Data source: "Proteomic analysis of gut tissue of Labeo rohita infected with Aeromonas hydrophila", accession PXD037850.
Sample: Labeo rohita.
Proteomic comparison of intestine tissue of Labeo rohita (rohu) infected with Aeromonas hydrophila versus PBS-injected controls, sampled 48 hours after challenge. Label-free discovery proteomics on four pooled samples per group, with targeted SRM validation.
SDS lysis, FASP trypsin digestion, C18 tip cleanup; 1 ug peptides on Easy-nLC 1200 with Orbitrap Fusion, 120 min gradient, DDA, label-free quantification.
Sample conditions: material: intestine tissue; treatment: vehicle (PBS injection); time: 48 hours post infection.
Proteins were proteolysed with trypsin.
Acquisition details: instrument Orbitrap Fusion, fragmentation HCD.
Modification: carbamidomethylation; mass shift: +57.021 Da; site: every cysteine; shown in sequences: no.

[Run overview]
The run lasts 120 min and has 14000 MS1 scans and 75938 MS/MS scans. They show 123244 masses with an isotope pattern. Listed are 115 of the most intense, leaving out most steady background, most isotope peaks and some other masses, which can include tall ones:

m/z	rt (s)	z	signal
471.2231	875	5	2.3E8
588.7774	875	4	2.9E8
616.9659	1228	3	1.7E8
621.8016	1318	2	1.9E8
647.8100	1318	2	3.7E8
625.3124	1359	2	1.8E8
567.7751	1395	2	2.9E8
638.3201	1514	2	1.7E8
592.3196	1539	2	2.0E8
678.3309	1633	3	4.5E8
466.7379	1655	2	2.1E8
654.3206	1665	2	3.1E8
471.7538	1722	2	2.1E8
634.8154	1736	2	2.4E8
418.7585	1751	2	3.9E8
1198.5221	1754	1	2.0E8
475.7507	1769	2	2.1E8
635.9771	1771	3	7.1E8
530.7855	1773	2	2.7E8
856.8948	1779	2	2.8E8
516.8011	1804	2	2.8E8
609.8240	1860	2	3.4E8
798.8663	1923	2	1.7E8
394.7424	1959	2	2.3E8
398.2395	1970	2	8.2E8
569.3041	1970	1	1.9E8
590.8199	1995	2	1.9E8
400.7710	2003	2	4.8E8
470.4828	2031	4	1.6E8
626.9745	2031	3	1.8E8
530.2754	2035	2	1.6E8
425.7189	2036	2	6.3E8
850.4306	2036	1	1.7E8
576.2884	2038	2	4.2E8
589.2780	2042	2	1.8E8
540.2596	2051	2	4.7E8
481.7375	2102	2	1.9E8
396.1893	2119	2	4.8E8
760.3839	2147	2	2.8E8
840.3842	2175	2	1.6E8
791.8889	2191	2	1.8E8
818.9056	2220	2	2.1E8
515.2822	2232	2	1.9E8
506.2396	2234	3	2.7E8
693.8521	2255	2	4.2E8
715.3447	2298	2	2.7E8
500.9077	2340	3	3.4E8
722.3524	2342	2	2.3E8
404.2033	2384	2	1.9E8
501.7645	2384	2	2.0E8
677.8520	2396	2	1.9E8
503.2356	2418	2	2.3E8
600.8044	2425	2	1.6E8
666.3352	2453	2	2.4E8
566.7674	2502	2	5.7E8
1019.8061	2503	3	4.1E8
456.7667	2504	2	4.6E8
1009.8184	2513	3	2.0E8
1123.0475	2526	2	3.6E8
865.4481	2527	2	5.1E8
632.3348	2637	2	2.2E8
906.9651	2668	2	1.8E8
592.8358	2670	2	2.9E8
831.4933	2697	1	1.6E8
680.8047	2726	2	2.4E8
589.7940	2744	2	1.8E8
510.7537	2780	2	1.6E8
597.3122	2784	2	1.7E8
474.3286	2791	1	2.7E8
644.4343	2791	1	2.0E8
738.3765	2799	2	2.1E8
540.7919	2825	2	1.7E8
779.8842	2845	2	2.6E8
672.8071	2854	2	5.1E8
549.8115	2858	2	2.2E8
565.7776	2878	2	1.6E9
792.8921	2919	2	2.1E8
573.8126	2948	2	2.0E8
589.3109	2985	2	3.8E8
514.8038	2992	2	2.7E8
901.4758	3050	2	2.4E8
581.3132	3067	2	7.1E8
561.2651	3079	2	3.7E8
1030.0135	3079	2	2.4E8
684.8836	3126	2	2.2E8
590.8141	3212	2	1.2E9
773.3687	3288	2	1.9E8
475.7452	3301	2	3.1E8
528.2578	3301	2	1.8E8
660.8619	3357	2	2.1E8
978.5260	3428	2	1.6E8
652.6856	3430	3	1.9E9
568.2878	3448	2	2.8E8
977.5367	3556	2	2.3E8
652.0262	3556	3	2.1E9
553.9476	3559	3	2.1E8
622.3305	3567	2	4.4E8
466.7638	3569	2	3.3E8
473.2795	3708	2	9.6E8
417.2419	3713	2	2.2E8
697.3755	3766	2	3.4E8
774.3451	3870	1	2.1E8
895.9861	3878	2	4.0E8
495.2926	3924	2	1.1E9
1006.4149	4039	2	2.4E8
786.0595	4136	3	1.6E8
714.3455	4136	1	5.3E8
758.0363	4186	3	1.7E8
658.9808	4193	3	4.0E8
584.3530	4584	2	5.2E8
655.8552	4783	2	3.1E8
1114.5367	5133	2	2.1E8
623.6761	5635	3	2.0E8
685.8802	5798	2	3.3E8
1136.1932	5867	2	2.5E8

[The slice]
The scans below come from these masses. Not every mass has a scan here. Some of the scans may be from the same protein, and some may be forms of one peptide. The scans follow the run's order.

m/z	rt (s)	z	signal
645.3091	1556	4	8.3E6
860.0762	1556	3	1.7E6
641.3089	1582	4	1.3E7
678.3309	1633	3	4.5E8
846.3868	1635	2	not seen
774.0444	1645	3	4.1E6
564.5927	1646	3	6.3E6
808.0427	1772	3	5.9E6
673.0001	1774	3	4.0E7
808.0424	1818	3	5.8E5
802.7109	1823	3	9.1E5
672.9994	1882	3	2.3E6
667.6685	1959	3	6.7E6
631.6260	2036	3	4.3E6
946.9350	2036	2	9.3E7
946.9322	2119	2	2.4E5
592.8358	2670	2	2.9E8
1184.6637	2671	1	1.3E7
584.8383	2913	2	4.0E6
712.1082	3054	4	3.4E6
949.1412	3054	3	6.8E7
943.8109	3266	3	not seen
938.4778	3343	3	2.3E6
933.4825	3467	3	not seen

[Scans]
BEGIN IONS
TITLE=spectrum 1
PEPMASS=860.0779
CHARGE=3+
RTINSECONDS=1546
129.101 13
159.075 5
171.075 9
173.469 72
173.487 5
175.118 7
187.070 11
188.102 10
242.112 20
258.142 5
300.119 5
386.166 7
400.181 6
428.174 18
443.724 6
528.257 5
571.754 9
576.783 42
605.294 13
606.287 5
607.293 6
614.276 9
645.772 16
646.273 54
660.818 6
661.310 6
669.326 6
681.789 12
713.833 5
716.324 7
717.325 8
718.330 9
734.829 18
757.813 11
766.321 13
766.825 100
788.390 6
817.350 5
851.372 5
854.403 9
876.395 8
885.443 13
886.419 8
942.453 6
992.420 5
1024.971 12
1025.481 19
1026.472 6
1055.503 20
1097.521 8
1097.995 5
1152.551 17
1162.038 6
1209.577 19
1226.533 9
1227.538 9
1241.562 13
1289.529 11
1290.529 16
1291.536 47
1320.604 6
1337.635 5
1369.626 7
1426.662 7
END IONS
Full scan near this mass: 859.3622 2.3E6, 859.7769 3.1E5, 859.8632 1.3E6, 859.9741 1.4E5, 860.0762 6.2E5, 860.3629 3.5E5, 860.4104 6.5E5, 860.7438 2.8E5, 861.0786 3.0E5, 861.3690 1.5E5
Shortlist:
* GEAGAKGESGP[+15.9949]QGVQGPP[+15.9949]GPP[+15.9949]GEEGKR (very low, 25%)
From: Collagen alpha-1(I) chain (H4Q32_010349, A0ABQ8MUG8), if the peptide is right
Assignments:
ion	m/z
a2	159.08
y1	175.12
b2	187.07
internal-P[+15.9949]GE	300.12
b5	386.17
y10²⁺	528.26
b13²⁺	571.75
y11²⁺	576.78
y12²⁺	605.29
internal-P[+15.9949]GEEGK	614.28
y13-NH3²⁺	660.82
y13²⁺	669.33
b16²⁺	713.83
y7	788.39
prec-NH3³⁺	854.40
y8	885.44
y9	942.45
y10	1055.50
y11	1152.55
y12	1209.58
b14	1241.56
y13-NH3	1320.60
y13	1337.64
b15	1369.63
b16	1426.66

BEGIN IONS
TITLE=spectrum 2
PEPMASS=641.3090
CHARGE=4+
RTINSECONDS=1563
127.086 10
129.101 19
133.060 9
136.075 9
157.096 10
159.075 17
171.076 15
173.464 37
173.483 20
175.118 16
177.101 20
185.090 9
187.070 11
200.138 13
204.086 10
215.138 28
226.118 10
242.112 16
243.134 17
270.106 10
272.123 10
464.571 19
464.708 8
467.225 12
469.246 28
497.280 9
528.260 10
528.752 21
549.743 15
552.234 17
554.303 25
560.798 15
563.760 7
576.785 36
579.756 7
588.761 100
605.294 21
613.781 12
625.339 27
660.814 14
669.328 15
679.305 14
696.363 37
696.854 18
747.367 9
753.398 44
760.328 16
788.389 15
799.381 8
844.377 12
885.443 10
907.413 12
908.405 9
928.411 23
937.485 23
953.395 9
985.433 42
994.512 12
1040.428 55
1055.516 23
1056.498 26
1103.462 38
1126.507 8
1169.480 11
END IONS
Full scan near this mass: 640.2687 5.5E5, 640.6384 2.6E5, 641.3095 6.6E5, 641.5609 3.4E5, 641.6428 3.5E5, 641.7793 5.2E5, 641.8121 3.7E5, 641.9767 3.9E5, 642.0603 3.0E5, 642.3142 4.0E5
Shortlist:
* GEAGAKGESGPQGVQGPP[+15.9949]GPP[+15.9949]GEEGKR (low, 40%)
From: Collagen alpha-1(I) chain (H4Q32_010349, A0ABQ8MUG8), if the peptide is right
Assignments:
ion	m/z
a2	159.08
y1	175.12
b2	187.07
y10²⁺	528.26
b13²⁺	563.76
y11²⁺	576.79
y12²⁺	605.29
y13-NH3²⁺	660.81
y13²⁺	669.33
y15²⁺	747.37
y7	788.39
b10	844.38
y8	885.44
y10	1055.52
b13	1126.51

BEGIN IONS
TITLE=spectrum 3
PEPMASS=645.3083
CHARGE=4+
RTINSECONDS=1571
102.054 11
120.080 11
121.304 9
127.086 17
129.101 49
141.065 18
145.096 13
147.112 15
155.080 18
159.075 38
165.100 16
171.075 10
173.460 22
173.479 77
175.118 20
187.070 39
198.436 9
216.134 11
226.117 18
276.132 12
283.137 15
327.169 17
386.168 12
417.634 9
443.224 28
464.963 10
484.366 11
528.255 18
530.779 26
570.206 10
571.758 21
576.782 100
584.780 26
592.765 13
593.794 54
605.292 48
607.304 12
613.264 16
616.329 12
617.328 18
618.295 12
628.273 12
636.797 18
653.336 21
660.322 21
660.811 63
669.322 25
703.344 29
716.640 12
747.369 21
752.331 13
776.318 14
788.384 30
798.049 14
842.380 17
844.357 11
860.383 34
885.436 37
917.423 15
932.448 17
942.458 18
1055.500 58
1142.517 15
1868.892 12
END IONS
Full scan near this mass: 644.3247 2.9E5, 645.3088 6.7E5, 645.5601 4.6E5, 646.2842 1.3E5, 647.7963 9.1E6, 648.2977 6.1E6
Shortlist:
* GEAGAKGESGP[+15.9949]QGVQGPP[+15.9949]GPP[+15.9949]GEEGKR (very low, 25%)
From: Collagen alpha-1(I) chain (H4Q32_010349, A0ABQ8MUG8), if the peptide is right
Assignments:
ion	m/z
E immonium	102.05
internal-GP-CO	127.09
internal-GP	155.08
a2	159.08
internal-GP[+15.9949]	171.08
y1	175.12
b2	187.07
internal-QGP	283.14
b5	386.17
y8²⁺	443.22
y10²⁺	528.26
b13²⁺	571.76
y11²⁺	576.78
y12²⁺	605.29
y13-H2O²⁺	660.32
y13-NH3²⁺	660.81
y13²⁺	669.32
y15²⁺	747.37
y7	788.38
y25³⁺	798.05
y8	885.44
y9	942.46
y10	1055.50

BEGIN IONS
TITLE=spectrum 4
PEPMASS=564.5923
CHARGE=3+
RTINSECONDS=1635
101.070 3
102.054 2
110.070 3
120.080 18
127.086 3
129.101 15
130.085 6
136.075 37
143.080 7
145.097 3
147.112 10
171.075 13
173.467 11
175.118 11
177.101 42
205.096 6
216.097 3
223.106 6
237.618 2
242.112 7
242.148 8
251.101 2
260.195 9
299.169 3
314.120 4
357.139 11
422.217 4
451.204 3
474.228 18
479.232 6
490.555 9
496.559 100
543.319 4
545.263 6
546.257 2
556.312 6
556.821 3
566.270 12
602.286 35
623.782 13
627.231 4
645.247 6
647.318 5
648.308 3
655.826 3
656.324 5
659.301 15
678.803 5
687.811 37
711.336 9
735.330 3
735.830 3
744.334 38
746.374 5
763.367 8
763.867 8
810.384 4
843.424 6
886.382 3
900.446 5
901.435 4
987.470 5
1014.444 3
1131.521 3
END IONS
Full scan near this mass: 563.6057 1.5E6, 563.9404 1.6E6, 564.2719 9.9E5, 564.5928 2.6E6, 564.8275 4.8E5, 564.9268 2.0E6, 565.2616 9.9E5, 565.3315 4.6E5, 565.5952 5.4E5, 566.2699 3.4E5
Shortlist:
* GFP[+15.9949]GADGSSGP[+15.9949]KGAP[+15.9949]GER (moderate, 75%)
From: Collagen alpha-1(I) chain (H4Q32_010349, A0ABQ8MUG8), if the peptide is right
Assignments:
ion	m/z
E immonium	102.05
F immonium	120.08
internal-P[+15.9949]G-CO	143.08
internal-P[+15.9949]G	171.08
y1	175.12
a2	177.10
b2	205.10
y4²⁺	237.62
internal-P[+15.9949]GA	242.11
internal-P[+15.9949]K	242.15
internal-GP[+15.9949]K	299.17
internal-P[+15.9949]GAD	357.14
y8²⁺	422.22
y4	474.23
y16³⁺	496.56
y5	545.26
y12²⁺	566.27
y6	602.29
y13²⁺	623.78
y14²⁺	659.30
y15-H2O²⁺	678.80
y15²⁺	687.81
y16-H2O²⁺	735.33
y16-H2O²⁺ M+1	735.83
y16²⁺	744.33
y8	843.42
y9	900.45
y10	987.47
y12	1131.52

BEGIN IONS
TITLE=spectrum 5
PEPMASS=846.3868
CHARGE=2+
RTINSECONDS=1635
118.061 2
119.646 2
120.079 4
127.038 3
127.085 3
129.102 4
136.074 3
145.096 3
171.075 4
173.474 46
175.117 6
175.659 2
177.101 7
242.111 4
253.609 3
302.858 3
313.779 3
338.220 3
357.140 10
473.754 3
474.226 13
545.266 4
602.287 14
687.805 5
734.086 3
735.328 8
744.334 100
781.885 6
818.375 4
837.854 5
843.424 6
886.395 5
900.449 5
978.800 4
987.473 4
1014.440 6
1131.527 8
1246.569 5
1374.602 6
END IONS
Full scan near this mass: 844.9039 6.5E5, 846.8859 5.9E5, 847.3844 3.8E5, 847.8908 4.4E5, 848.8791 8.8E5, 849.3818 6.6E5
Shortlist:
* GFP[+15.9949]GADGSSGP[+15.9949]KGAP[+15.9949]GER (moderate, 75%)
From: Collagen alpha-1(I) chain (H4Q32_010349, A0ABQ8MUG8), if the peptide is right
Assignments:
ion	m/z
F immonium	120.08
internal-P[+15.9949]G	171.08
y1	175.12
a2	177.10
internal-P[+15.9949]GA	242.11
internal-P[+15.9949]GAD	357.14
y4	474.23
y5	545.27
y6	602.29
y15²⁺	687.81
y16-H2O²⁺	735.33
y16²⁺	744.33
prec-NH3²⁺	837.85
y8	843.42
y9	900.45
y10	987.47
y12	1131.53
y13	1246.57
y15	1374.60

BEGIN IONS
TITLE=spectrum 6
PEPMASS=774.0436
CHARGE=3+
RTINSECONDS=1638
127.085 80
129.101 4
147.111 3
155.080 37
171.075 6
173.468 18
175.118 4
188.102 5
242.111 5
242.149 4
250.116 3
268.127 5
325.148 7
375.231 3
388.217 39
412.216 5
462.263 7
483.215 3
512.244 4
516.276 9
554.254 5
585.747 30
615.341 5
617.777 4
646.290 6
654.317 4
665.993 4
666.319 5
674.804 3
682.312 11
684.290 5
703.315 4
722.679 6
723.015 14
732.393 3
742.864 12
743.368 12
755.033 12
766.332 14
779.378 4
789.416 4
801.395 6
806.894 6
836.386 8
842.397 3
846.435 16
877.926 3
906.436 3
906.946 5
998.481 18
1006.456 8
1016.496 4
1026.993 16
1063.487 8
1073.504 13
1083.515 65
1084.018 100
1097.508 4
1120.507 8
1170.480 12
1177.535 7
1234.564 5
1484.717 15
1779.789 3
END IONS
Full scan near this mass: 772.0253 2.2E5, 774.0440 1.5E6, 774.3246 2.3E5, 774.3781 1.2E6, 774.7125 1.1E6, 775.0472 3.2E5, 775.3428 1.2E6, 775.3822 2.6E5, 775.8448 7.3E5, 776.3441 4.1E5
Shortlist:
* GPP[+15.9949]GPSGAAGAP[+15.9949]GP[+15.9949]KGNTGEVGAP[+15.9949]GAK (moderate, 75%)
From: Collagen alpha-1(I) chain (H4Q32_010349, A0ABQ8MUG8), if the peptide is right
Assignments:
ion	m/z
a2	127.09
y1-H2O	129.10
y1	147.11
b2	155.08
internal-P[+15.9949]G	171.08
internal-GPS	242.11
internal-P[+15.9949]K	242.15
b3-H2O	250.12
b3	268.13
b4	325.15
y4	388.22
internal-P[+15.9949]GP[+15.9949]K	412.22
internal-P[+15.9949]GPSGA	483.22
y6	516.28
y7	615.34
y25³⁺	722.68
y25³⁺ M+1	723.02
y16²⁺	742.86
y16²⁺ M+1	743.37
y26³⁺	755.03
y9	801.40
y18²⁺	806.89
b11	836.39
y19²⁺	842.40
y20²⁺	877.93
y21²⁺	906.44
y23²⁺	998.48
b13	1006.46
y11	1016.50
y24²⁺	1026.99
y12	1073.50
y25²⁺	1083.52
y25²⁺ M+1	1084.02
y16	1484.72

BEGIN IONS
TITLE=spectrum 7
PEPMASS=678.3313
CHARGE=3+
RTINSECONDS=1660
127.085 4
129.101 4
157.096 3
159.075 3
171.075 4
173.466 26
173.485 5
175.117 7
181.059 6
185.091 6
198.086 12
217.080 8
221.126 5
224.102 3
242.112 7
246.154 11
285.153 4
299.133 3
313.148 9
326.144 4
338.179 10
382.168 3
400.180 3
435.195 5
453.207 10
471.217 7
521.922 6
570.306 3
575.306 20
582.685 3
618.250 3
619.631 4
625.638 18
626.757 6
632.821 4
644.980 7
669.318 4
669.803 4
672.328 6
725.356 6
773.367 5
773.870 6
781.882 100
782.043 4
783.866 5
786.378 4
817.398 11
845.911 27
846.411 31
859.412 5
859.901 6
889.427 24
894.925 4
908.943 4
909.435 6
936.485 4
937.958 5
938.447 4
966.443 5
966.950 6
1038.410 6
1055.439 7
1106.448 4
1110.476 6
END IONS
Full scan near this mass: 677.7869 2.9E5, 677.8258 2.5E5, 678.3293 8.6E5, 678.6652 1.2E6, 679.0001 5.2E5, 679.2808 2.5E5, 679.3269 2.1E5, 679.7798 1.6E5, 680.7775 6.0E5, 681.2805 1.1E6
Shortlist:
* TGPSGAP[+15.9949]GQDGRP[+15.9949]GPP[+15.9949]GPVGAR (low, 55%)
From: Collagen alpha-1(I) chain (H4Q32_010349, A0ABQ8MUG8), if the peptide is right
Assignments:
ion	m/z
internal-VG-CO	129.10
internal-VG	157.10
b2	159.08
internal-P[+15.9949]G	171.08
y1	175.12
internal-PS	185.09
internal-GPS-H2O	224.10
internal-GPS	242.11
y2	246.15
internal-P[+15.9949]GQ	299.13
internal-PSGA	313.15
b5-H2O	382.17
b5	400.18
b6-H2O	453.21
b6	471.22
y12²⁺	575.31
y20³⁺	625.64
y13²⁺	632.82
prec-H2O³⁺	672.33
y15²⁺	725.36
y16-NH3²⁺	773.37
y16-NH3²⁺ M+1	773.87
y16²⁺	781.88
y17²⁺	817.40
y18²⁺	845.91
y18²⁺ M+1	846.41
y19²⁺	889.43
y10	936.49
y20²⁺	937.96

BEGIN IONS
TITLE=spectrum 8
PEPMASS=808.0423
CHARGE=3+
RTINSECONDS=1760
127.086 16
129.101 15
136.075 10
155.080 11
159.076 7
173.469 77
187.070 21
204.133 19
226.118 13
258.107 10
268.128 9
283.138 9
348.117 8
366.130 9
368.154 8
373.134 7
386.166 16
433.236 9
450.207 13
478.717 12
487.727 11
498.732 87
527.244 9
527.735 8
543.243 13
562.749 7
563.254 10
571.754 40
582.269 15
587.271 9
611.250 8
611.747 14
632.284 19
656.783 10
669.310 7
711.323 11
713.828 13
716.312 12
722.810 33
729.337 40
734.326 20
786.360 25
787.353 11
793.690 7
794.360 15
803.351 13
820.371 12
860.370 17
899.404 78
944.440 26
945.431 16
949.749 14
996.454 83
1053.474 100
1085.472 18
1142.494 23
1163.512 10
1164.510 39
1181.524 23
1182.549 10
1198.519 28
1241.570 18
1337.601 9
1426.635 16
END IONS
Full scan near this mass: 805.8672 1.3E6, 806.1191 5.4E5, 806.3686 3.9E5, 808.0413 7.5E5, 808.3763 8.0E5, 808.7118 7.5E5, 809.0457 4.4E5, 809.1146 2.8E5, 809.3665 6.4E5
Shortlist: not identified

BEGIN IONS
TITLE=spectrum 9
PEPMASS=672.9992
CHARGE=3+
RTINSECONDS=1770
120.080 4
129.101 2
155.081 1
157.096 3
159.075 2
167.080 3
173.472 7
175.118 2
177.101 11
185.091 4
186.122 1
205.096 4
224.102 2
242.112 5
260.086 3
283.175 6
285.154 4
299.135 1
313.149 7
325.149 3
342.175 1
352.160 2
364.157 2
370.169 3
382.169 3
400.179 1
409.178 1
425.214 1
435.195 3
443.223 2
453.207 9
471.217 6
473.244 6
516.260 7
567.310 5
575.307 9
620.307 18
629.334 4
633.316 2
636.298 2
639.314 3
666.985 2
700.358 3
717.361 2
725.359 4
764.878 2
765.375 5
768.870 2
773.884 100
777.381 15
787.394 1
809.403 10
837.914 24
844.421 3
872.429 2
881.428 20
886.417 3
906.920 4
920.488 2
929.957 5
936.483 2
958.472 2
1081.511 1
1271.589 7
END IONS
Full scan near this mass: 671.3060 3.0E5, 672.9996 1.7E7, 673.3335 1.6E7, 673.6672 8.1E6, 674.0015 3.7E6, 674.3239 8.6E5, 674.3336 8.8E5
Shortlist:
* TGPSGAPGQDGRP[+15.9949]GPP[+15.9949]GPVGAR (very low, 25%)
* TGPSGAP[+15.9949]GQDGRP[+15.9949]GPPGPVGAR (very low, 15%)
* TGPSGAP[+15.9949]GQDGRPGPP[+15.9949]GPVGAR (very low, 15%)
The peaks do not settle the modification site.
From: Collagen alpha-1(I) chain (H4Q32_010349, A0ABQ8MUG8), if the peptide is right
Assignments for the first candidate:
ion	m/z
internal-VG-CO	129.10
internal-GP	155.08
internal-VG	157.10
b2	159.08
internal-PS-H2O	167.08
y1	175.12
internal-PS	185.09
internal-GPS-H2O	224.10
internal-GPS	242.11
internal-GPSG	299.14
internal-PSGA	313.15
b4-H2O	325.15
b5-H2O	382.17
b5	400.18
a6	443.22
b6-H2O	453.21
b6	471.22
y12²⁺	575.31
y20³⁺	620.31
y21³⁺	639.31
prec-H2O³⁺	666.99
y15²⁺	725.36
y16-H2O²⁺	764.88
y16-NH3²⁺	765.38
y16²⁺	773.88
y17²⁺	809.40
y18²⁺	837.91
y19-H2O²⁺	872.43
y19²⁺	881.43
b20²⁺	886.42
y20²⁺	929.96
y10	936.48
y21²⁺	958.47

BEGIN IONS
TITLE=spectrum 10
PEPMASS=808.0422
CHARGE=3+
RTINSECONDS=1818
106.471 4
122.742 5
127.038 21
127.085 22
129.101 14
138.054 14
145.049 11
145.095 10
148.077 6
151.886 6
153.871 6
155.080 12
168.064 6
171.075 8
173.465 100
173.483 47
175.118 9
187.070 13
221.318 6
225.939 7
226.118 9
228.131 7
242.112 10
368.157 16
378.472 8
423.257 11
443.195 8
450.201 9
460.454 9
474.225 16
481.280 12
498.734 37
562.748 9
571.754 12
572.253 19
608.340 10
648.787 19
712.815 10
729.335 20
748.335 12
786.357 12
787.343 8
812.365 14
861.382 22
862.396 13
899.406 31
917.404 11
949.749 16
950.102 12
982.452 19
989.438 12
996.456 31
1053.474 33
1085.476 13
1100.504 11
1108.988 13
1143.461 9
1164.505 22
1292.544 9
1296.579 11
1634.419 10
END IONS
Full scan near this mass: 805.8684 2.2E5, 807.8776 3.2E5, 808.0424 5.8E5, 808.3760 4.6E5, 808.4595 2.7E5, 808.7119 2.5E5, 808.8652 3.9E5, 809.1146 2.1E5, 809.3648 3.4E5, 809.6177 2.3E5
Shortlist:
* GEAGAKGESGP[+15.9949]QGVQGPP[+15.9949]GPP[+15.9949]GEEGK (very low, 35%)
From: Collagen alpha-1(I) chain (H4Q32_010349, A0ABQ8MUG8), if the peptide is right
Assignments:
ion	m/z
y1-H2O	129.10
b2	187.07
b5-H2O	368.16
y9²⁺	450.20
y10²⁺	498.73
b13-H2O²⁺	562.75
b13²⁺	571.75
y7	729.34
y8	786.36
b9	787.34
y9	899.41
y19-H2O²⁺	917.40
y10	996.46
y11	1053.47
b12	1085.48
y12-NH3	1164.51

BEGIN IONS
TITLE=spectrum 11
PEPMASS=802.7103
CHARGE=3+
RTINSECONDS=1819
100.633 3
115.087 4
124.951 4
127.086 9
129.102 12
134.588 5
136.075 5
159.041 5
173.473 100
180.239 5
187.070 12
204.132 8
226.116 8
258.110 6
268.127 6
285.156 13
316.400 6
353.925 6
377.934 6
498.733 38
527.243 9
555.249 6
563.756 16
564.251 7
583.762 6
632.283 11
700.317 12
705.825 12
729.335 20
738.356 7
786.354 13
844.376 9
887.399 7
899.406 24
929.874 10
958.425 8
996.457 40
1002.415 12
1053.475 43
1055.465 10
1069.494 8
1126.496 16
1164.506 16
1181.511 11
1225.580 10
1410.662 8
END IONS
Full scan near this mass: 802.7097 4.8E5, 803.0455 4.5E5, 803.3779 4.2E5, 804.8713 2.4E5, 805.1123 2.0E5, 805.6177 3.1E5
Shortlist:
* GEAGAKGESGPQGVQGPP[+15.9949]GPP[+15.9949]GEEGK (moderate, 75%)
From: Collagen alpha-1(I) chain (H4Q32_010349, A0ABQ8MUG8), if the peptide is right
Assignments:
ion	m/z
y1-H2O	129.10
b2	187.07
y2	204.13
internal-PQ	226.12
b3	258.11
internal-GPP[+15.9949]	268.13
internal-QGV	285.16
y10²⁺	498.73
y11²⁺	527.24
b13-NH3²⁺	555.25
b13²⁺	563.76
y6	632.28
b8	700.32
b16²⁺	705.83
y7	729.34
y8	786.35
b10	844.38
y9	899.41
y10	996.46
y11	1053.48
b12	1069.49
b13	1126.50
y12-NH3	1164.51
b14	1225.58
b16	1410.66

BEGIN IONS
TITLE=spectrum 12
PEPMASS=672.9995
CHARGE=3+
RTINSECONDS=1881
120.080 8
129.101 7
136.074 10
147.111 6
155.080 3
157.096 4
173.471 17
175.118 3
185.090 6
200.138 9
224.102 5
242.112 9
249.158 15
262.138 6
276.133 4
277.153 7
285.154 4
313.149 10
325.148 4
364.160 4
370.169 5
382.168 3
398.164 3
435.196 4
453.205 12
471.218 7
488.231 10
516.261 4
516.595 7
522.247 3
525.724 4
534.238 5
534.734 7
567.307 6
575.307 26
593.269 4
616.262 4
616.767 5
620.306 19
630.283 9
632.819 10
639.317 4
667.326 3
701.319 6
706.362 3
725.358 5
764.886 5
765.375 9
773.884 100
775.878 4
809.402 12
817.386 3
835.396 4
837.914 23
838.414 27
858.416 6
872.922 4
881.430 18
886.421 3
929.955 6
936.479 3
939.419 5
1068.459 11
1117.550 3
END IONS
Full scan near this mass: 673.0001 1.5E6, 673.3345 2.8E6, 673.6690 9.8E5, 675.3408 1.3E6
Shortlist:
* TGPSGAPGQDGRP[+15.9949]GPP[+15.9949]GPVGAR (low, 55%)
* TGPSGAPGQDGRPGP[+15.9949]P[+15.9949]GPVGAR (very low, 5%)
* TGPSGAPGQDGRPGPP[+15.9949]GP[+15.9949]VGAR (very low, 5%)
The peaks do not settle the modification site.
From: Collagen alpha-1(I) chain (H4Q32_010349, A0ABQ8MUG8), if the peptide is right
Assignments for the first candidate:
ion	m/z
internal-VG-CO	129.10
internal-GP	155.08
internal-VG	157.10
y1	175.12
internal-PS	185.09
internal-GPS-H2O	224.10
internal-GPS	242.11
internal-PSGA	313.15
b4-H2O	325.15
b5-H2O	382.17
internal-PGQD	398.16
b6-H2O	453.21
b6	471.22
y12²⁺	575.31
y20³⁺	620.31
y13²⁺	632.82
y21³⁺	639.32
prec-NH3³⁺	667.33
y15²⁺	725.36
y16-H2O²⁺	764.89
y16-NH3²⁺	765.38
y16²⁺	773.88
y17²⁺	809.40
y18²⁺	837.91
y18²⁺ M+1	838.41
y19-NH3²⁺	872.92
y19²⁺	881.43
b20²⁺	886.42
y20²⁺	929.96
y10	936.48

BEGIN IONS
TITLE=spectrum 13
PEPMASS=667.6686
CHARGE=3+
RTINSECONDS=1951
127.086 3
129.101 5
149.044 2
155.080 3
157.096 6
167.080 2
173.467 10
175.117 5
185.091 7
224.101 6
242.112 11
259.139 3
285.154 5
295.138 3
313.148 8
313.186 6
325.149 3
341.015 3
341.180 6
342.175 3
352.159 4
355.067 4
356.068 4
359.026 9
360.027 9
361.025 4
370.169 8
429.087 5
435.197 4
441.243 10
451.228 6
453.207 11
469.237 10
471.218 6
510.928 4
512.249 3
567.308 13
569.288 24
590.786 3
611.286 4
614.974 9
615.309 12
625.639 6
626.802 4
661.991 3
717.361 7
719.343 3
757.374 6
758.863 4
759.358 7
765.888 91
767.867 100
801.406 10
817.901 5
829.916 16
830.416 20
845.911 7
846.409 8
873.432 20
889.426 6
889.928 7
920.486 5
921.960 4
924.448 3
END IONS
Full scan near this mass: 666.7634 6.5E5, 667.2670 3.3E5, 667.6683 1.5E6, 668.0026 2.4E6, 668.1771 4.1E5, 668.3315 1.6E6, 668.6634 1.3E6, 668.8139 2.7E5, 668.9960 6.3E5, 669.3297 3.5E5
Shortlist:
* TGPSGAPGQDGRP[+15.9949]GPPGPVGAR (very low, 20%)
* TGPSGAPGQDGRPGPP[+15.9949]GPVGAR (very low, 20%)
The peaks do not settle the modification site.
From: Collagen alpha-1(I) chain (H4Q32_010349, A0ABQ8MUG8), if the peptide is right
Assignments for the first candidate:
ion	m/z
y1	175.12
internal-GPS-H2O	224.10
internal-GPS	242.11
internal-PSGA	313.15
b4-H2O	325.15
b6-H2O	453.21
b6	471.22
y12²⁺	567.31
internal-PGQDGR	611.29
y20³⁺	614.97
y20³⁺ M+1	615.31
prec-NH3³⁺	661.99
y15²⁺	717.36
y16-NH3²⁺	757.37
y16²⁺	765.89
y17²⁺	801.41
y18²⁺	829.92
y18²⁺ M+1	830.42
y19²⁺	873.43
y10	920.49
y20²⁺	921.96

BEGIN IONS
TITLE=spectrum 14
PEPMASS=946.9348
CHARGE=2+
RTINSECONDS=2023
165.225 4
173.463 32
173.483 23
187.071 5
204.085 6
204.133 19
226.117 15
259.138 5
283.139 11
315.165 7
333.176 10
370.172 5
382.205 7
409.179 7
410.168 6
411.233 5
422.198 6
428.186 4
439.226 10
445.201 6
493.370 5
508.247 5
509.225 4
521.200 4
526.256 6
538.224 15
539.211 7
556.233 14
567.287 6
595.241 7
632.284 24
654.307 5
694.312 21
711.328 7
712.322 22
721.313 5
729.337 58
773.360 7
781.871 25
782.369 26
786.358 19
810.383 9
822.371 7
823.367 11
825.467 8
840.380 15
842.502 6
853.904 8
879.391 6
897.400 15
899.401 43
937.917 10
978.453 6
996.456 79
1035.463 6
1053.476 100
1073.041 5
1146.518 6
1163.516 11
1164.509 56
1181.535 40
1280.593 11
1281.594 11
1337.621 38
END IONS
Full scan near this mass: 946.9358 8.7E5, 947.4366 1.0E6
Shortlist:
* GESGPQGVQGPP[+15.9949]GPP[+15.9949]GEEGK (moderate, 75%)
From: Collagen alpha-1(I) chain (H4Q32_010349, A0ABQ8MUG8), if the peptide is right
Assignments:
ion	m/z
b2	187.07
y2	204.13
internal-PQ	226.12
internal-GPQ	283.14
y3-H2O	315.17
y3	333.18
internal-SGPQ	370.17
internal-PQGV	382.21
b5-H2O	410.17
b6-H2O	538.22
b6-NH3	539.21
b6	556.23
internal-PQGVQG	567.29
b7-H2O	595.24
y6	632.28
b8-H2O	694.31
y7-H2O	711.33
b8	712.32
y7	729.34
y16-NH3²⁺	773.36
y16²⁺	781.87
y16²⁺ M+1	782.37
y8	786.36
y17²⁺	810.38
b9-H2O	822.37
b9	840.38
y18²⁺	853.90
b10-H2O	879.39
b10	897.40
y9	899.40
prec-H2O²⁺	937.92
y10-H2O	978.45
y10	996.46
y11-H2O	1035.46
y11	1053.48
b13-H2O	1146.52
y12-H2O	1163.52
b13	1164.51
y12	1181.54
y13	1280.59
y13 M+1	1281.59
y14	1337.62

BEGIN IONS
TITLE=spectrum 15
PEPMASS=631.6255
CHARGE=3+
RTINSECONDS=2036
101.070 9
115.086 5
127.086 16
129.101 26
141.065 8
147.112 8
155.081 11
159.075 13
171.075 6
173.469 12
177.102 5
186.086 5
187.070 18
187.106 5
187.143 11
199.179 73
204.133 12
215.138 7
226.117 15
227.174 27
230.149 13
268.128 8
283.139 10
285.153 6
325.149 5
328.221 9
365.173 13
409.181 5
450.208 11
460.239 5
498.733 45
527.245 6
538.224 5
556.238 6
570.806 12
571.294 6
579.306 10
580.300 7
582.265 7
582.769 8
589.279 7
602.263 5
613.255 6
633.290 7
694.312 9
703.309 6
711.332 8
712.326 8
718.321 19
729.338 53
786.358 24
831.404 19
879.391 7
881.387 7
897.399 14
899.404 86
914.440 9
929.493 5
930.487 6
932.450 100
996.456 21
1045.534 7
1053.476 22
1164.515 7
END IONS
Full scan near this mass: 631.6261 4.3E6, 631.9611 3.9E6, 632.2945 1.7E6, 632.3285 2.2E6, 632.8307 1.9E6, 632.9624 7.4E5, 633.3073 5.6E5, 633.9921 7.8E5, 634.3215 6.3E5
Shortlist:
* GESGPQGVQGPP[+15.9949]GPP[+15.9949]GEEGK (moderate, 70%)
From: Collagen alpha-1(I) chain (H4Q32_010349, A0ABQ8MUG8), if the peptide is right
Assignments:
ion	m/z
Q immonium	101.07
internal-GP-CO	127.09
y1-H2O	129.10
y1	147.11
internal-GP	155.08
a2	159.08
internal-P[+15.9949]G	171.08
internal-QG	186.09
b2	187.07
y2-NH3	187.11
y2	204.13
internal-PQ	226.12
internal-GPP[+15.9949]	268.13
internal-GPQ	283.14
internal-QGV	285.15
internal-GPP[+15.9949]G	325.15
y7²⁺	365.17
y9²⁺	450.21
y10²⁺	498.73
y11²⁺	527.25
b6-H2O	538.22
b6	556.24
y12-H2O²⁺	582.27
y12-H2O²⁺ M+1	582.77
b7	613.26
b8-H2O	694.31
y7-H2O	711.33
b8	712.33
y7	729.34
y8	786.36
b10-H2O	879.39
y9-H2O	881.39
b10	897.40
y9	899.40
y10	996.46
y11	1053.48
b13	1164.52

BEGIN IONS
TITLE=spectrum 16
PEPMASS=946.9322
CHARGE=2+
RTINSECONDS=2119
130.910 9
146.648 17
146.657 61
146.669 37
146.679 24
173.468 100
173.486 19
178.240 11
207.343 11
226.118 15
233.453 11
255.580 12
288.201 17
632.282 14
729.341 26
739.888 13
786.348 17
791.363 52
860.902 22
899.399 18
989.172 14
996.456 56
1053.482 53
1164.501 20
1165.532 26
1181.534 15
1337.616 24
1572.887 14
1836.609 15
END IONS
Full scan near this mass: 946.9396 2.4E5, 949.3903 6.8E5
Shortlist:
* GESGPQGVQGPP[+15.9949]GPP[+15.9949]GEEGK (low, 40%)
From: Collagen alpha-1(I) chain (H4Q32_010349, A0ABQ8MUG8), if the peptide is right
Assignments:
ion	m/z
y6	632.28
y7	729.34
y8	786.35
y9	899.40
y10	996.46
y11	1053.48
y12-NH3	1164.50
y12	1181.53
y14	1337.62

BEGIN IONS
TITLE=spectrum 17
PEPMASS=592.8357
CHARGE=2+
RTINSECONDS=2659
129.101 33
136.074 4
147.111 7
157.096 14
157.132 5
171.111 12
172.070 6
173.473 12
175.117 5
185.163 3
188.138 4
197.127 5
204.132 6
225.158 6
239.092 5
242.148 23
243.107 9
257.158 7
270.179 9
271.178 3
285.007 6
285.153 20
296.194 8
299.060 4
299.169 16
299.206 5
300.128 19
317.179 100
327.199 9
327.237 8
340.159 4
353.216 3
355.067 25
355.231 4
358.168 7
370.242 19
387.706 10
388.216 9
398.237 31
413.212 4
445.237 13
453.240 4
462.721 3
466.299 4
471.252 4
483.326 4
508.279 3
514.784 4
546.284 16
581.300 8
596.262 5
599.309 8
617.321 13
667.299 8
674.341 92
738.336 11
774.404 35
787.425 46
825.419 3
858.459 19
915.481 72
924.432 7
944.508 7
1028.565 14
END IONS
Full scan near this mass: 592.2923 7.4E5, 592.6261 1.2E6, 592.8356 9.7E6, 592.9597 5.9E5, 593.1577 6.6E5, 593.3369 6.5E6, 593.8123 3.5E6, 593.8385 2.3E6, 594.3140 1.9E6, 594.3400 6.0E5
Shortlist:
* GVIGAIGATGAP[+15.9949]GK (high, 90%)
From: Collagen alpha-1(I) chain (H4Q32_010349, A0ABQ8MUG8)
Assignments:
ion	m/z
a2	129.10
y1	147.11
b2	157.10
internal-IG	171.11
y2	204.13
internal-IGA	242.15
b3	270.18
y3-H2O	299.17
a4	299.21
y3	317.18
b4	327.20
internal-IGAI	355.23
a5	370.24
y4	388.22
b5	398.24
y5	445.24
y12²⁺	514.78
y6	546.28
y7-H2O	599.31
y7	617.32
y8	674.34
y9	787.43
y10	858.46
y11	915.48
y12	1028.57

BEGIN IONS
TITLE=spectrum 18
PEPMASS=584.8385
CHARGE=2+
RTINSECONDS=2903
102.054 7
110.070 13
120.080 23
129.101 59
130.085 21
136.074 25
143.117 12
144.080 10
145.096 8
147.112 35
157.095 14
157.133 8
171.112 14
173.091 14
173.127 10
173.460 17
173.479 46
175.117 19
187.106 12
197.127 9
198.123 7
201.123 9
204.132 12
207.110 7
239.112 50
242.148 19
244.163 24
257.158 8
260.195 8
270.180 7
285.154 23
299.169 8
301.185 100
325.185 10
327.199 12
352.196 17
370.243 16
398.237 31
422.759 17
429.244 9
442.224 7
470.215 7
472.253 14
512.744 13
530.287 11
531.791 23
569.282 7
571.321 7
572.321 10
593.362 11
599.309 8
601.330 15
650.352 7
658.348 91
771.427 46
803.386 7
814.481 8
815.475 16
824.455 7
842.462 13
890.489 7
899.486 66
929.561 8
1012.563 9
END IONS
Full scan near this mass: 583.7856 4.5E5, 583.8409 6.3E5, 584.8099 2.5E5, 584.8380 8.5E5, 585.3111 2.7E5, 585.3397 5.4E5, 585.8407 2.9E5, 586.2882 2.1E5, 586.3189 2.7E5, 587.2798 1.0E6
Against scan 17, this peptide measures about 15.99 Da lighter. Shared peaks include that scan's b2, b3, b4, b5, y1 and y2. Shifted by that mass: scan 17's y3 to 301.19, y5 to 429.24, y6 to 530.29, y7 to 601.33, y8 to 658.35.
Shortlist:
* GVIGAIGATGAPGK (very high, 99%)
From: Collagen alpha-1(I) chain (H4Q32_010349, A0ABQ8MUG8)
Assignments:
ion	m/z
a2	129.10
y1-NH3	130.09
internal-IG-CO	143.12
internal-AT-CO	145.10
y1	147.11
b2	157.10
internal-IG	171.11
internal-AT	173.09
y2-NH3	187.11
y2	204.13
internal-IGA	242.15
b3	270.18
internal-GAIG	299.17
y3	301.19
b4	327.20
a5	370.24
b5	398.24
y5	429.24
y6	530.29
y7	601.33
y8	658.35
y9	771.43
y10-H2O	824.46
y10	842.46
y11	899.49
y12	1012.56

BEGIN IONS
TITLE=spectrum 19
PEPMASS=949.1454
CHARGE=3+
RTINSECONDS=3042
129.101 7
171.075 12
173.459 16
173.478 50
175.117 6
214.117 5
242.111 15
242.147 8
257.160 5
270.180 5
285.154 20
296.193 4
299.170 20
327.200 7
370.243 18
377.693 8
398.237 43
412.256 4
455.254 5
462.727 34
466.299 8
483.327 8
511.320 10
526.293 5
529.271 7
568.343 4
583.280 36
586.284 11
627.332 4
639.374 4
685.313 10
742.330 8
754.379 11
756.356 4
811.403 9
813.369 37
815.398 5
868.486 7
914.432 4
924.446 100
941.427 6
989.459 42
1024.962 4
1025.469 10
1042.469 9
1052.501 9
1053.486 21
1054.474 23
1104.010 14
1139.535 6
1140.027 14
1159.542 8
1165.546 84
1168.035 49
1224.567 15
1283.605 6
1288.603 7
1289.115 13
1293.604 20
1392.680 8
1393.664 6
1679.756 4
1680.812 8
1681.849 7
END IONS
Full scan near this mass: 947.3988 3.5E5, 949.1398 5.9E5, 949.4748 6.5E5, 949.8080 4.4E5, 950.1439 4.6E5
Relative to scan 17, the neutral mass is about 1660.76 Da heavier. Recurring here: scan 17's b3, b4 and b5.
Shortlist:
* GVIGAIGATGAP[+15.9949]GKDGDVGAP[+15.9949]GAP[+15.9949]GPAGPAGER (moderate, 70%)
From: Collagen alpha-1(I) chain (H4Q32_010349, A0ABQ8MUG8), if the peptide is right
Assignments:
ion	m/z
a2	129.10
internal-P[+15.9949]G	171.08
y1	175.12
internal-GAP[+15.9949]	242.11
internal-IGA	242.15
b3	270.18
internal-P[+15.9949]GK	299.17
b4	327.20
a5	370.24
y8²⁺	377.69
b5	398.24
y10²⁺	462.73
a6	483.33
b6	511.32
y5	529.27
b7	568.34
y13²⁺	583.28
y6	586.28
b8	639.37
y8	754.38
y9	811.40
b11	868.49
y10	924.45
y22²⁺	989.46
y23²⁺	1024.96
y23²⁺ M+1	1025.47
y12	1052.50
y24²⁺	1053.49
y25²⁺	1104.01
y26²⁺	1139.54
y26²⁺ M+1	1140.03
y27-NH3²⁺	1159.54
y13	1165.55
y27²⁺	1168.04
y28²⁺	1224.57
y30²⁺	1288.60
y30²⁺ M+1	1289.12
y15	1293.60
y16	1392.68
y19	1679.76

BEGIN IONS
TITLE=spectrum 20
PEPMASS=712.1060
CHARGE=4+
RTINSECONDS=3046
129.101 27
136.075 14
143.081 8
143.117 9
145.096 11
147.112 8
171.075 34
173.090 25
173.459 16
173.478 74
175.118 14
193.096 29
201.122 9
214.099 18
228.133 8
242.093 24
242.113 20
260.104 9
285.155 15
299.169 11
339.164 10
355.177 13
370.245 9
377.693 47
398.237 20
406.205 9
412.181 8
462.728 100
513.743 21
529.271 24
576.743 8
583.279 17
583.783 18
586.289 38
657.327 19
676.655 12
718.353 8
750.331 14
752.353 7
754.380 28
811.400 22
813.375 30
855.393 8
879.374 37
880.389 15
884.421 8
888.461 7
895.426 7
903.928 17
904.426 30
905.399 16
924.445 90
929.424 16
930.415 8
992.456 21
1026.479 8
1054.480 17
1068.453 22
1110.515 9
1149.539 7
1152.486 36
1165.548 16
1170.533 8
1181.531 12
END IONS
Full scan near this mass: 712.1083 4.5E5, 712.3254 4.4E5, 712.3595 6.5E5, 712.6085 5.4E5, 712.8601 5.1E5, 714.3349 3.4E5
Shortlist:
* GVIGAIGATGAP[+15.9949]GKDGDVGAP[+15.9949]GAP[+15.9949]GPAGPAGER (very low, 35%)
From: Collagen alpha-1(I) chain (H4Q32_010349, A0ABQ8MUG8), if the peptide is right
Assignments:
ion	m/z
a2	129.10
internal-P[+15.9949]G-CO	143.08
internal-AT-CO	145.10
internal-P[+15.9949]G	171.08
internal-AT	173.09
y1	175.12
internal-VGA	228.13
internal-GAP[+15.9949]	242.11
internal-P[+15.9949]GK	299.17
internal-AP[+15.9949]GP	339.16
a5	370.25
y8²⁺	377.69
b5	398.24
y9²⁺	406.21
internal-P[+15.9949]GAP[+15.9949]G	412.18
y10²⁺	462.73
y5	529.27
y13²⁺	583.28
y13²⁺ M+1	583.78
y6	586.29
y7	657.33
b17-H2O²⁺	718.35
y8	754.38
y9	811.40
y20-H2O²⁺	895.43
y20²⁺	904.43
y10	924.45
y13	1165.55

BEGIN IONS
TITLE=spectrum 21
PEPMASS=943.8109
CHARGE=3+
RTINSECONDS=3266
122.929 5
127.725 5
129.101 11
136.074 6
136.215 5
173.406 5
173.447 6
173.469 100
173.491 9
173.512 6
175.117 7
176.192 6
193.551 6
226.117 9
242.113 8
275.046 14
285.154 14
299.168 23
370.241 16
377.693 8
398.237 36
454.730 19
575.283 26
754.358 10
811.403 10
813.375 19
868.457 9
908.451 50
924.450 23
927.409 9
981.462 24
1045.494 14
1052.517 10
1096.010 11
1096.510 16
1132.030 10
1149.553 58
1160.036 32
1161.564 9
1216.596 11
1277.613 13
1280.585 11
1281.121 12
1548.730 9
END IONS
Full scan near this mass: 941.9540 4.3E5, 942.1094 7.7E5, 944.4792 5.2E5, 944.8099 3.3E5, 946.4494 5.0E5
Shortlist:
* GVIGAIGATGAP[+15.9949]GKDGDVGAP[+15.9949]GAPGPAGPAGER (very low, 35%)
From: Collagen alpha-1(I) chain (H4Q32_010349, A0ABQ8MUG8), if the peptide is right
Assignments:
ion	m/z
a2	129.10
y1	175.12
internal-GAP	226.12
internal-GAP[+15.9949]	242.11
internal-P[+15.9949]GK	299.17
a5	370.24
y8²⁺	377.69
b5	398.24
y10²⁺	454.73
y13²⁺	575.28
y9	811.40
y10	908.45
y22²⁺	981.46
y24²⁺	1045.49
y25²⁺	1096.01
y25²⁺ M+1	1096.51
y13	1149.55
y27²⁺	1160.04
y28²⁺	1216.60
y15	1277.61
y18	1548.73

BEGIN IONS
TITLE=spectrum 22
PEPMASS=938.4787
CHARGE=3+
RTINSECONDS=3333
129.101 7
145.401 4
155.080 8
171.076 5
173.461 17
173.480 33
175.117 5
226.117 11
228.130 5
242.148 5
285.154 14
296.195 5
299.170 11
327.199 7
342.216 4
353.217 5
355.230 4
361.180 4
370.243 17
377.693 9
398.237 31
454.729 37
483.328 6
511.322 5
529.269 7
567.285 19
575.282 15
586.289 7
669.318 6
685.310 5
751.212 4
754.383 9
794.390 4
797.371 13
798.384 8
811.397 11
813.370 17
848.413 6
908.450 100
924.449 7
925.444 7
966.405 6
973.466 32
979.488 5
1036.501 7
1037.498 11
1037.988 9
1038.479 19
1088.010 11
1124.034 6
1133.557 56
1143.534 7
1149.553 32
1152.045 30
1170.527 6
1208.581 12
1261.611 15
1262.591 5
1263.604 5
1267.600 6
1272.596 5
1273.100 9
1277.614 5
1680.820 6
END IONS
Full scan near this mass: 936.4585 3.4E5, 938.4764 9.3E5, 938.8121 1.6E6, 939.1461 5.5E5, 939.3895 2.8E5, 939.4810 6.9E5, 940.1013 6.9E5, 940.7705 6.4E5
Shortlist:
* GVIGAIGATGAP[+15.9949]GKDGDVGAPGAPGPAGPAGER (low, 60%)
* GVIGAIGATGAPGKDGDVGAP[+15.9949]GAPGPAGPAGER (very low, 5%)
The peaks do not settle the modification site.
From: Collagen alpha-1(I) chain (H4Q32_010349, A0ABQ8MUG8), if the peptide is right
Assignments for the first candidate:
ion	m/z
a2	129.10
internal-PG	155.08
internal-P[+15.9949]G	171.08
y1	175.12
internal-GAP	226.12
internal-VGA	228.13
internal-IGA	242.15
internal-P[+15.9949]GK	299.17
b4	327.20
internal-IGAI	355.23
y3	361.18
a5	370.24
y8²⁺	377.69
b5	398.24
y10²⁺	454.73
a6	483.33
b6	511.32
y5	529.27
y13²⁺	567.29
y6	586.29
y8	754.38
y9	811.40
y10	908.45
y22²⁺	973.47
y11	979.49
y12	1036.50
y24²⁺	1037.50
y25²⁺	1088.01
y13	1133.56
y27-NH3²⁺	1143.53
y27²⁺	1152.05
y28²⁺	1208.58
y15	1261.61
y30-H2O²⁺	1263.60
y30²⁺	1272.60
y30²⁺ M+1	1273.10
b20	1680.82

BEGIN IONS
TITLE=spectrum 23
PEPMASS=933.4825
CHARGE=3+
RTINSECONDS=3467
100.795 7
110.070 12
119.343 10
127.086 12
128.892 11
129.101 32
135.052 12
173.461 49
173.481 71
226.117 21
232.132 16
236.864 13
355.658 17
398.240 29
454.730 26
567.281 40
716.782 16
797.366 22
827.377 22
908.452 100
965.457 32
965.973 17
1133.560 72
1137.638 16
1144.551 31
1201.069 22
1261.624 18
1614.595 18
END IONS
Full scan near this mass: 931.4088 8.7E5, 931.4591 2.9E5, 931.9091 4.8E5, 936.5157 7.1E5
Shortlist:
* GVIGAIGATGAPGKDGDVGAPGAPGPAGPAGER picked at isotope +1 (low, 60%)
From: Collagen alpha-1(I) chain (H4Q32_010349, A0ABQ8MUG8), if the peptide is right
Assignments:
ion	m/z
a2	129.10
internal-GAP	226.12
b5	398.24
y10²⁺	454.73
y13²⁺	567.28
y10	908.45
y22²⁺	965.46
y13	1133.56
y15	1261.62

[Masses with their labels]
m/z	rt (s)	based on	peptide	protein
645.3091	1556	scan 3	GEAGAKGESGP[+15.9949]QGVQGPP[+15.9949]GPP[+15.9949]GEEGKR (only a guess)	Collagen alpha-1(I) chain (A0ABQ8MUG8), if the peptide is right
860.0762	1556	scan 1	GEAGAKGESGP[+15.9949]QGVQGPP[+15.9949]GPP[+15.9949]GEEGKR (only a guess)	Collagen alpha-1(I) chain (A0ABQ8MUG8), if the peptide is right
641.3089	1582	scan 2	GEAGAKGESGPQGVQGPP[+15.9949]GPP[+15.9949]GEEGKR (only a guess)	Collagen alpha-1(I) chain (A0ABQ8MUG8), if the peptide is right
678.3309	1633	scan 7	TGPSGAP[+15.9949]GQDGRP[+15.9949]GPP[+15.9949]GPVGAR (uncertain)	Collagen alpha-1(I) chain (A0ABQ8MUG8), if the peptide is right
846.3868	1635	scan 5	GFP[+15.9949]GADGSSGP[+15.9949]KGAP[+15.9949]GER (uncertain)	Collagen alpha-1(I) chain (A0ABQ8MUG8), if the peptide is right
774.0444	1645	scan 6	GPP[+15.9949]GPSGAAGAP[+15.9949]GP[+15.9949]KGNTGEVGAP[+15.9949]GAK (uncertain)	Collagen alpha-1(I) chain (A0ABQ8MUG8), if the peptide is right
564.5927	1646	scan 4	GFP[+15.9949]GADGSSGP[+15.9949]KGAP[+15.9949]GER (uncertain)	Collagen alpha-1(I) chain (A0ABQ8MUG8), if the peptide is right
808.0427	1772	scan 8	not assigned	-
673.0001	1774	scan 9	TGPSGAPGQDGRP[+15.9949]GPP[+15.9949]GPVGAR (only a guess)	Collagen alpha-1(I) chain (A0ABQ8MUG8), if the peptide is right
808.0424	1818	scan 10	GEAGAKGESGP[+15.9949]QGVQGPP[+15.9949]GPP[+15.9949]GEEGK (only a guess)	Collagen alpha-1(I) chain (A0ABQ8MUG8), if the peptide is right
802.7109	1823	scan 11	GEAGAKGESGPQGVQGPP[+15.9949]GPP[+15.9949]GEEGK (uncertain)	Collagen alpha-1(I) chain (A0ABQ8MUG8), if the peptide is right
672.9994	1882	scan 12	TGPSGAPGQDGRP[+15.9949]GPP[+15.9949]GPVGAR (uncertain)	Collagen alpha-1(I) chain (A0ABQ8MUG8), if the peptide is right
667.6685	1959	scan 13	TGPSGAPGQDGRP[+15.9949]GPPGPVGAR (only a guess)	Collagen alpha-1(I) chain (A0ABQ8MUG8), if the peptide is right
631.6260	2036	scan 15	GESGPQGVQGPP[+15.9949]GPP[+15.9949]GEEGK (uncertain)	Collagen alpha-1(I) chain (A0ABQ8MUG8), if the peptide is right
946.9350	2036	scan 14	GESGPQGVQGPP[+15.9949]GPP[+15.9949]GEEGK (uncertain)	Collagen alpha-1(I) chain (A0ABQ8MUG8), if the peptide is right
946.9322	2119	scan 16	GESGPQGVQGPP[+15.9949]GPP[+15.9949]GEEGK (only a guess)	Collagen alpha-1(I) chain (A0ABQ8MUG8), if the peptide is right
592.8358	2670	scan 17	GVIGAIGATGAP[+15.9949]GK	Collagen alpha-1(I) chain (A0ABQ8MUG8)
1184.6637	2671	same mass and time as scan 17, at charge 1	GVIGAIGATGAP[+15.9949]GK	Collagen alpha-1(I) chain (A0ABQ8MUG8)
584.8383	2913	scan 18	GVIGAIGATGAPGK	Collagen alpha-1(I) chain (A0ABQ8MUG8)
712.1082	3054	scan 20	GVIGAIGATGAP[+15.9949]GKDGDVGAP[+15.9949]GAP[+15.9949]GPAGPAGER (only a guess)	Collagen alpha-1(I) chain (A0ABQ8MUG8), if the peptide is right
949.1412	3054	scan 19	GVIGAIGATGAP[+15.9949]GKDGDVGAP[+15.9949]GAP[+15.9949]GPAGPAGER (uncertain)	Collagen alpha-1(I) chain (A0ABQ8MUG8), if the peptide is right
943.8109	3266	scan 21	GVIGAIGATGAP[+15.9949]GKDGDVGAP[+15.9949]GAPGPAGPAGER (only a guess)	Collagen alpha-1(I) chain (A0ABQ8MUG8), if the peptide is right
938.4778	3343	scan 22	GVIGAIGATGAP[+15.9949]GKDGDVGAPGAPGPAGPAGER (uncertain)	Collagen alpha-1(I) chain (A0ABQ8MUG8), if the peptide is right
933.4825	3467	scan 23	GVIGAIGATGAPGKDGDVGAPGAPGPAGPAGER picked at isotope +1 (uncertain)	Collagen alpha-1(I) chain (A0ABQ8MUG8), if the peptide is right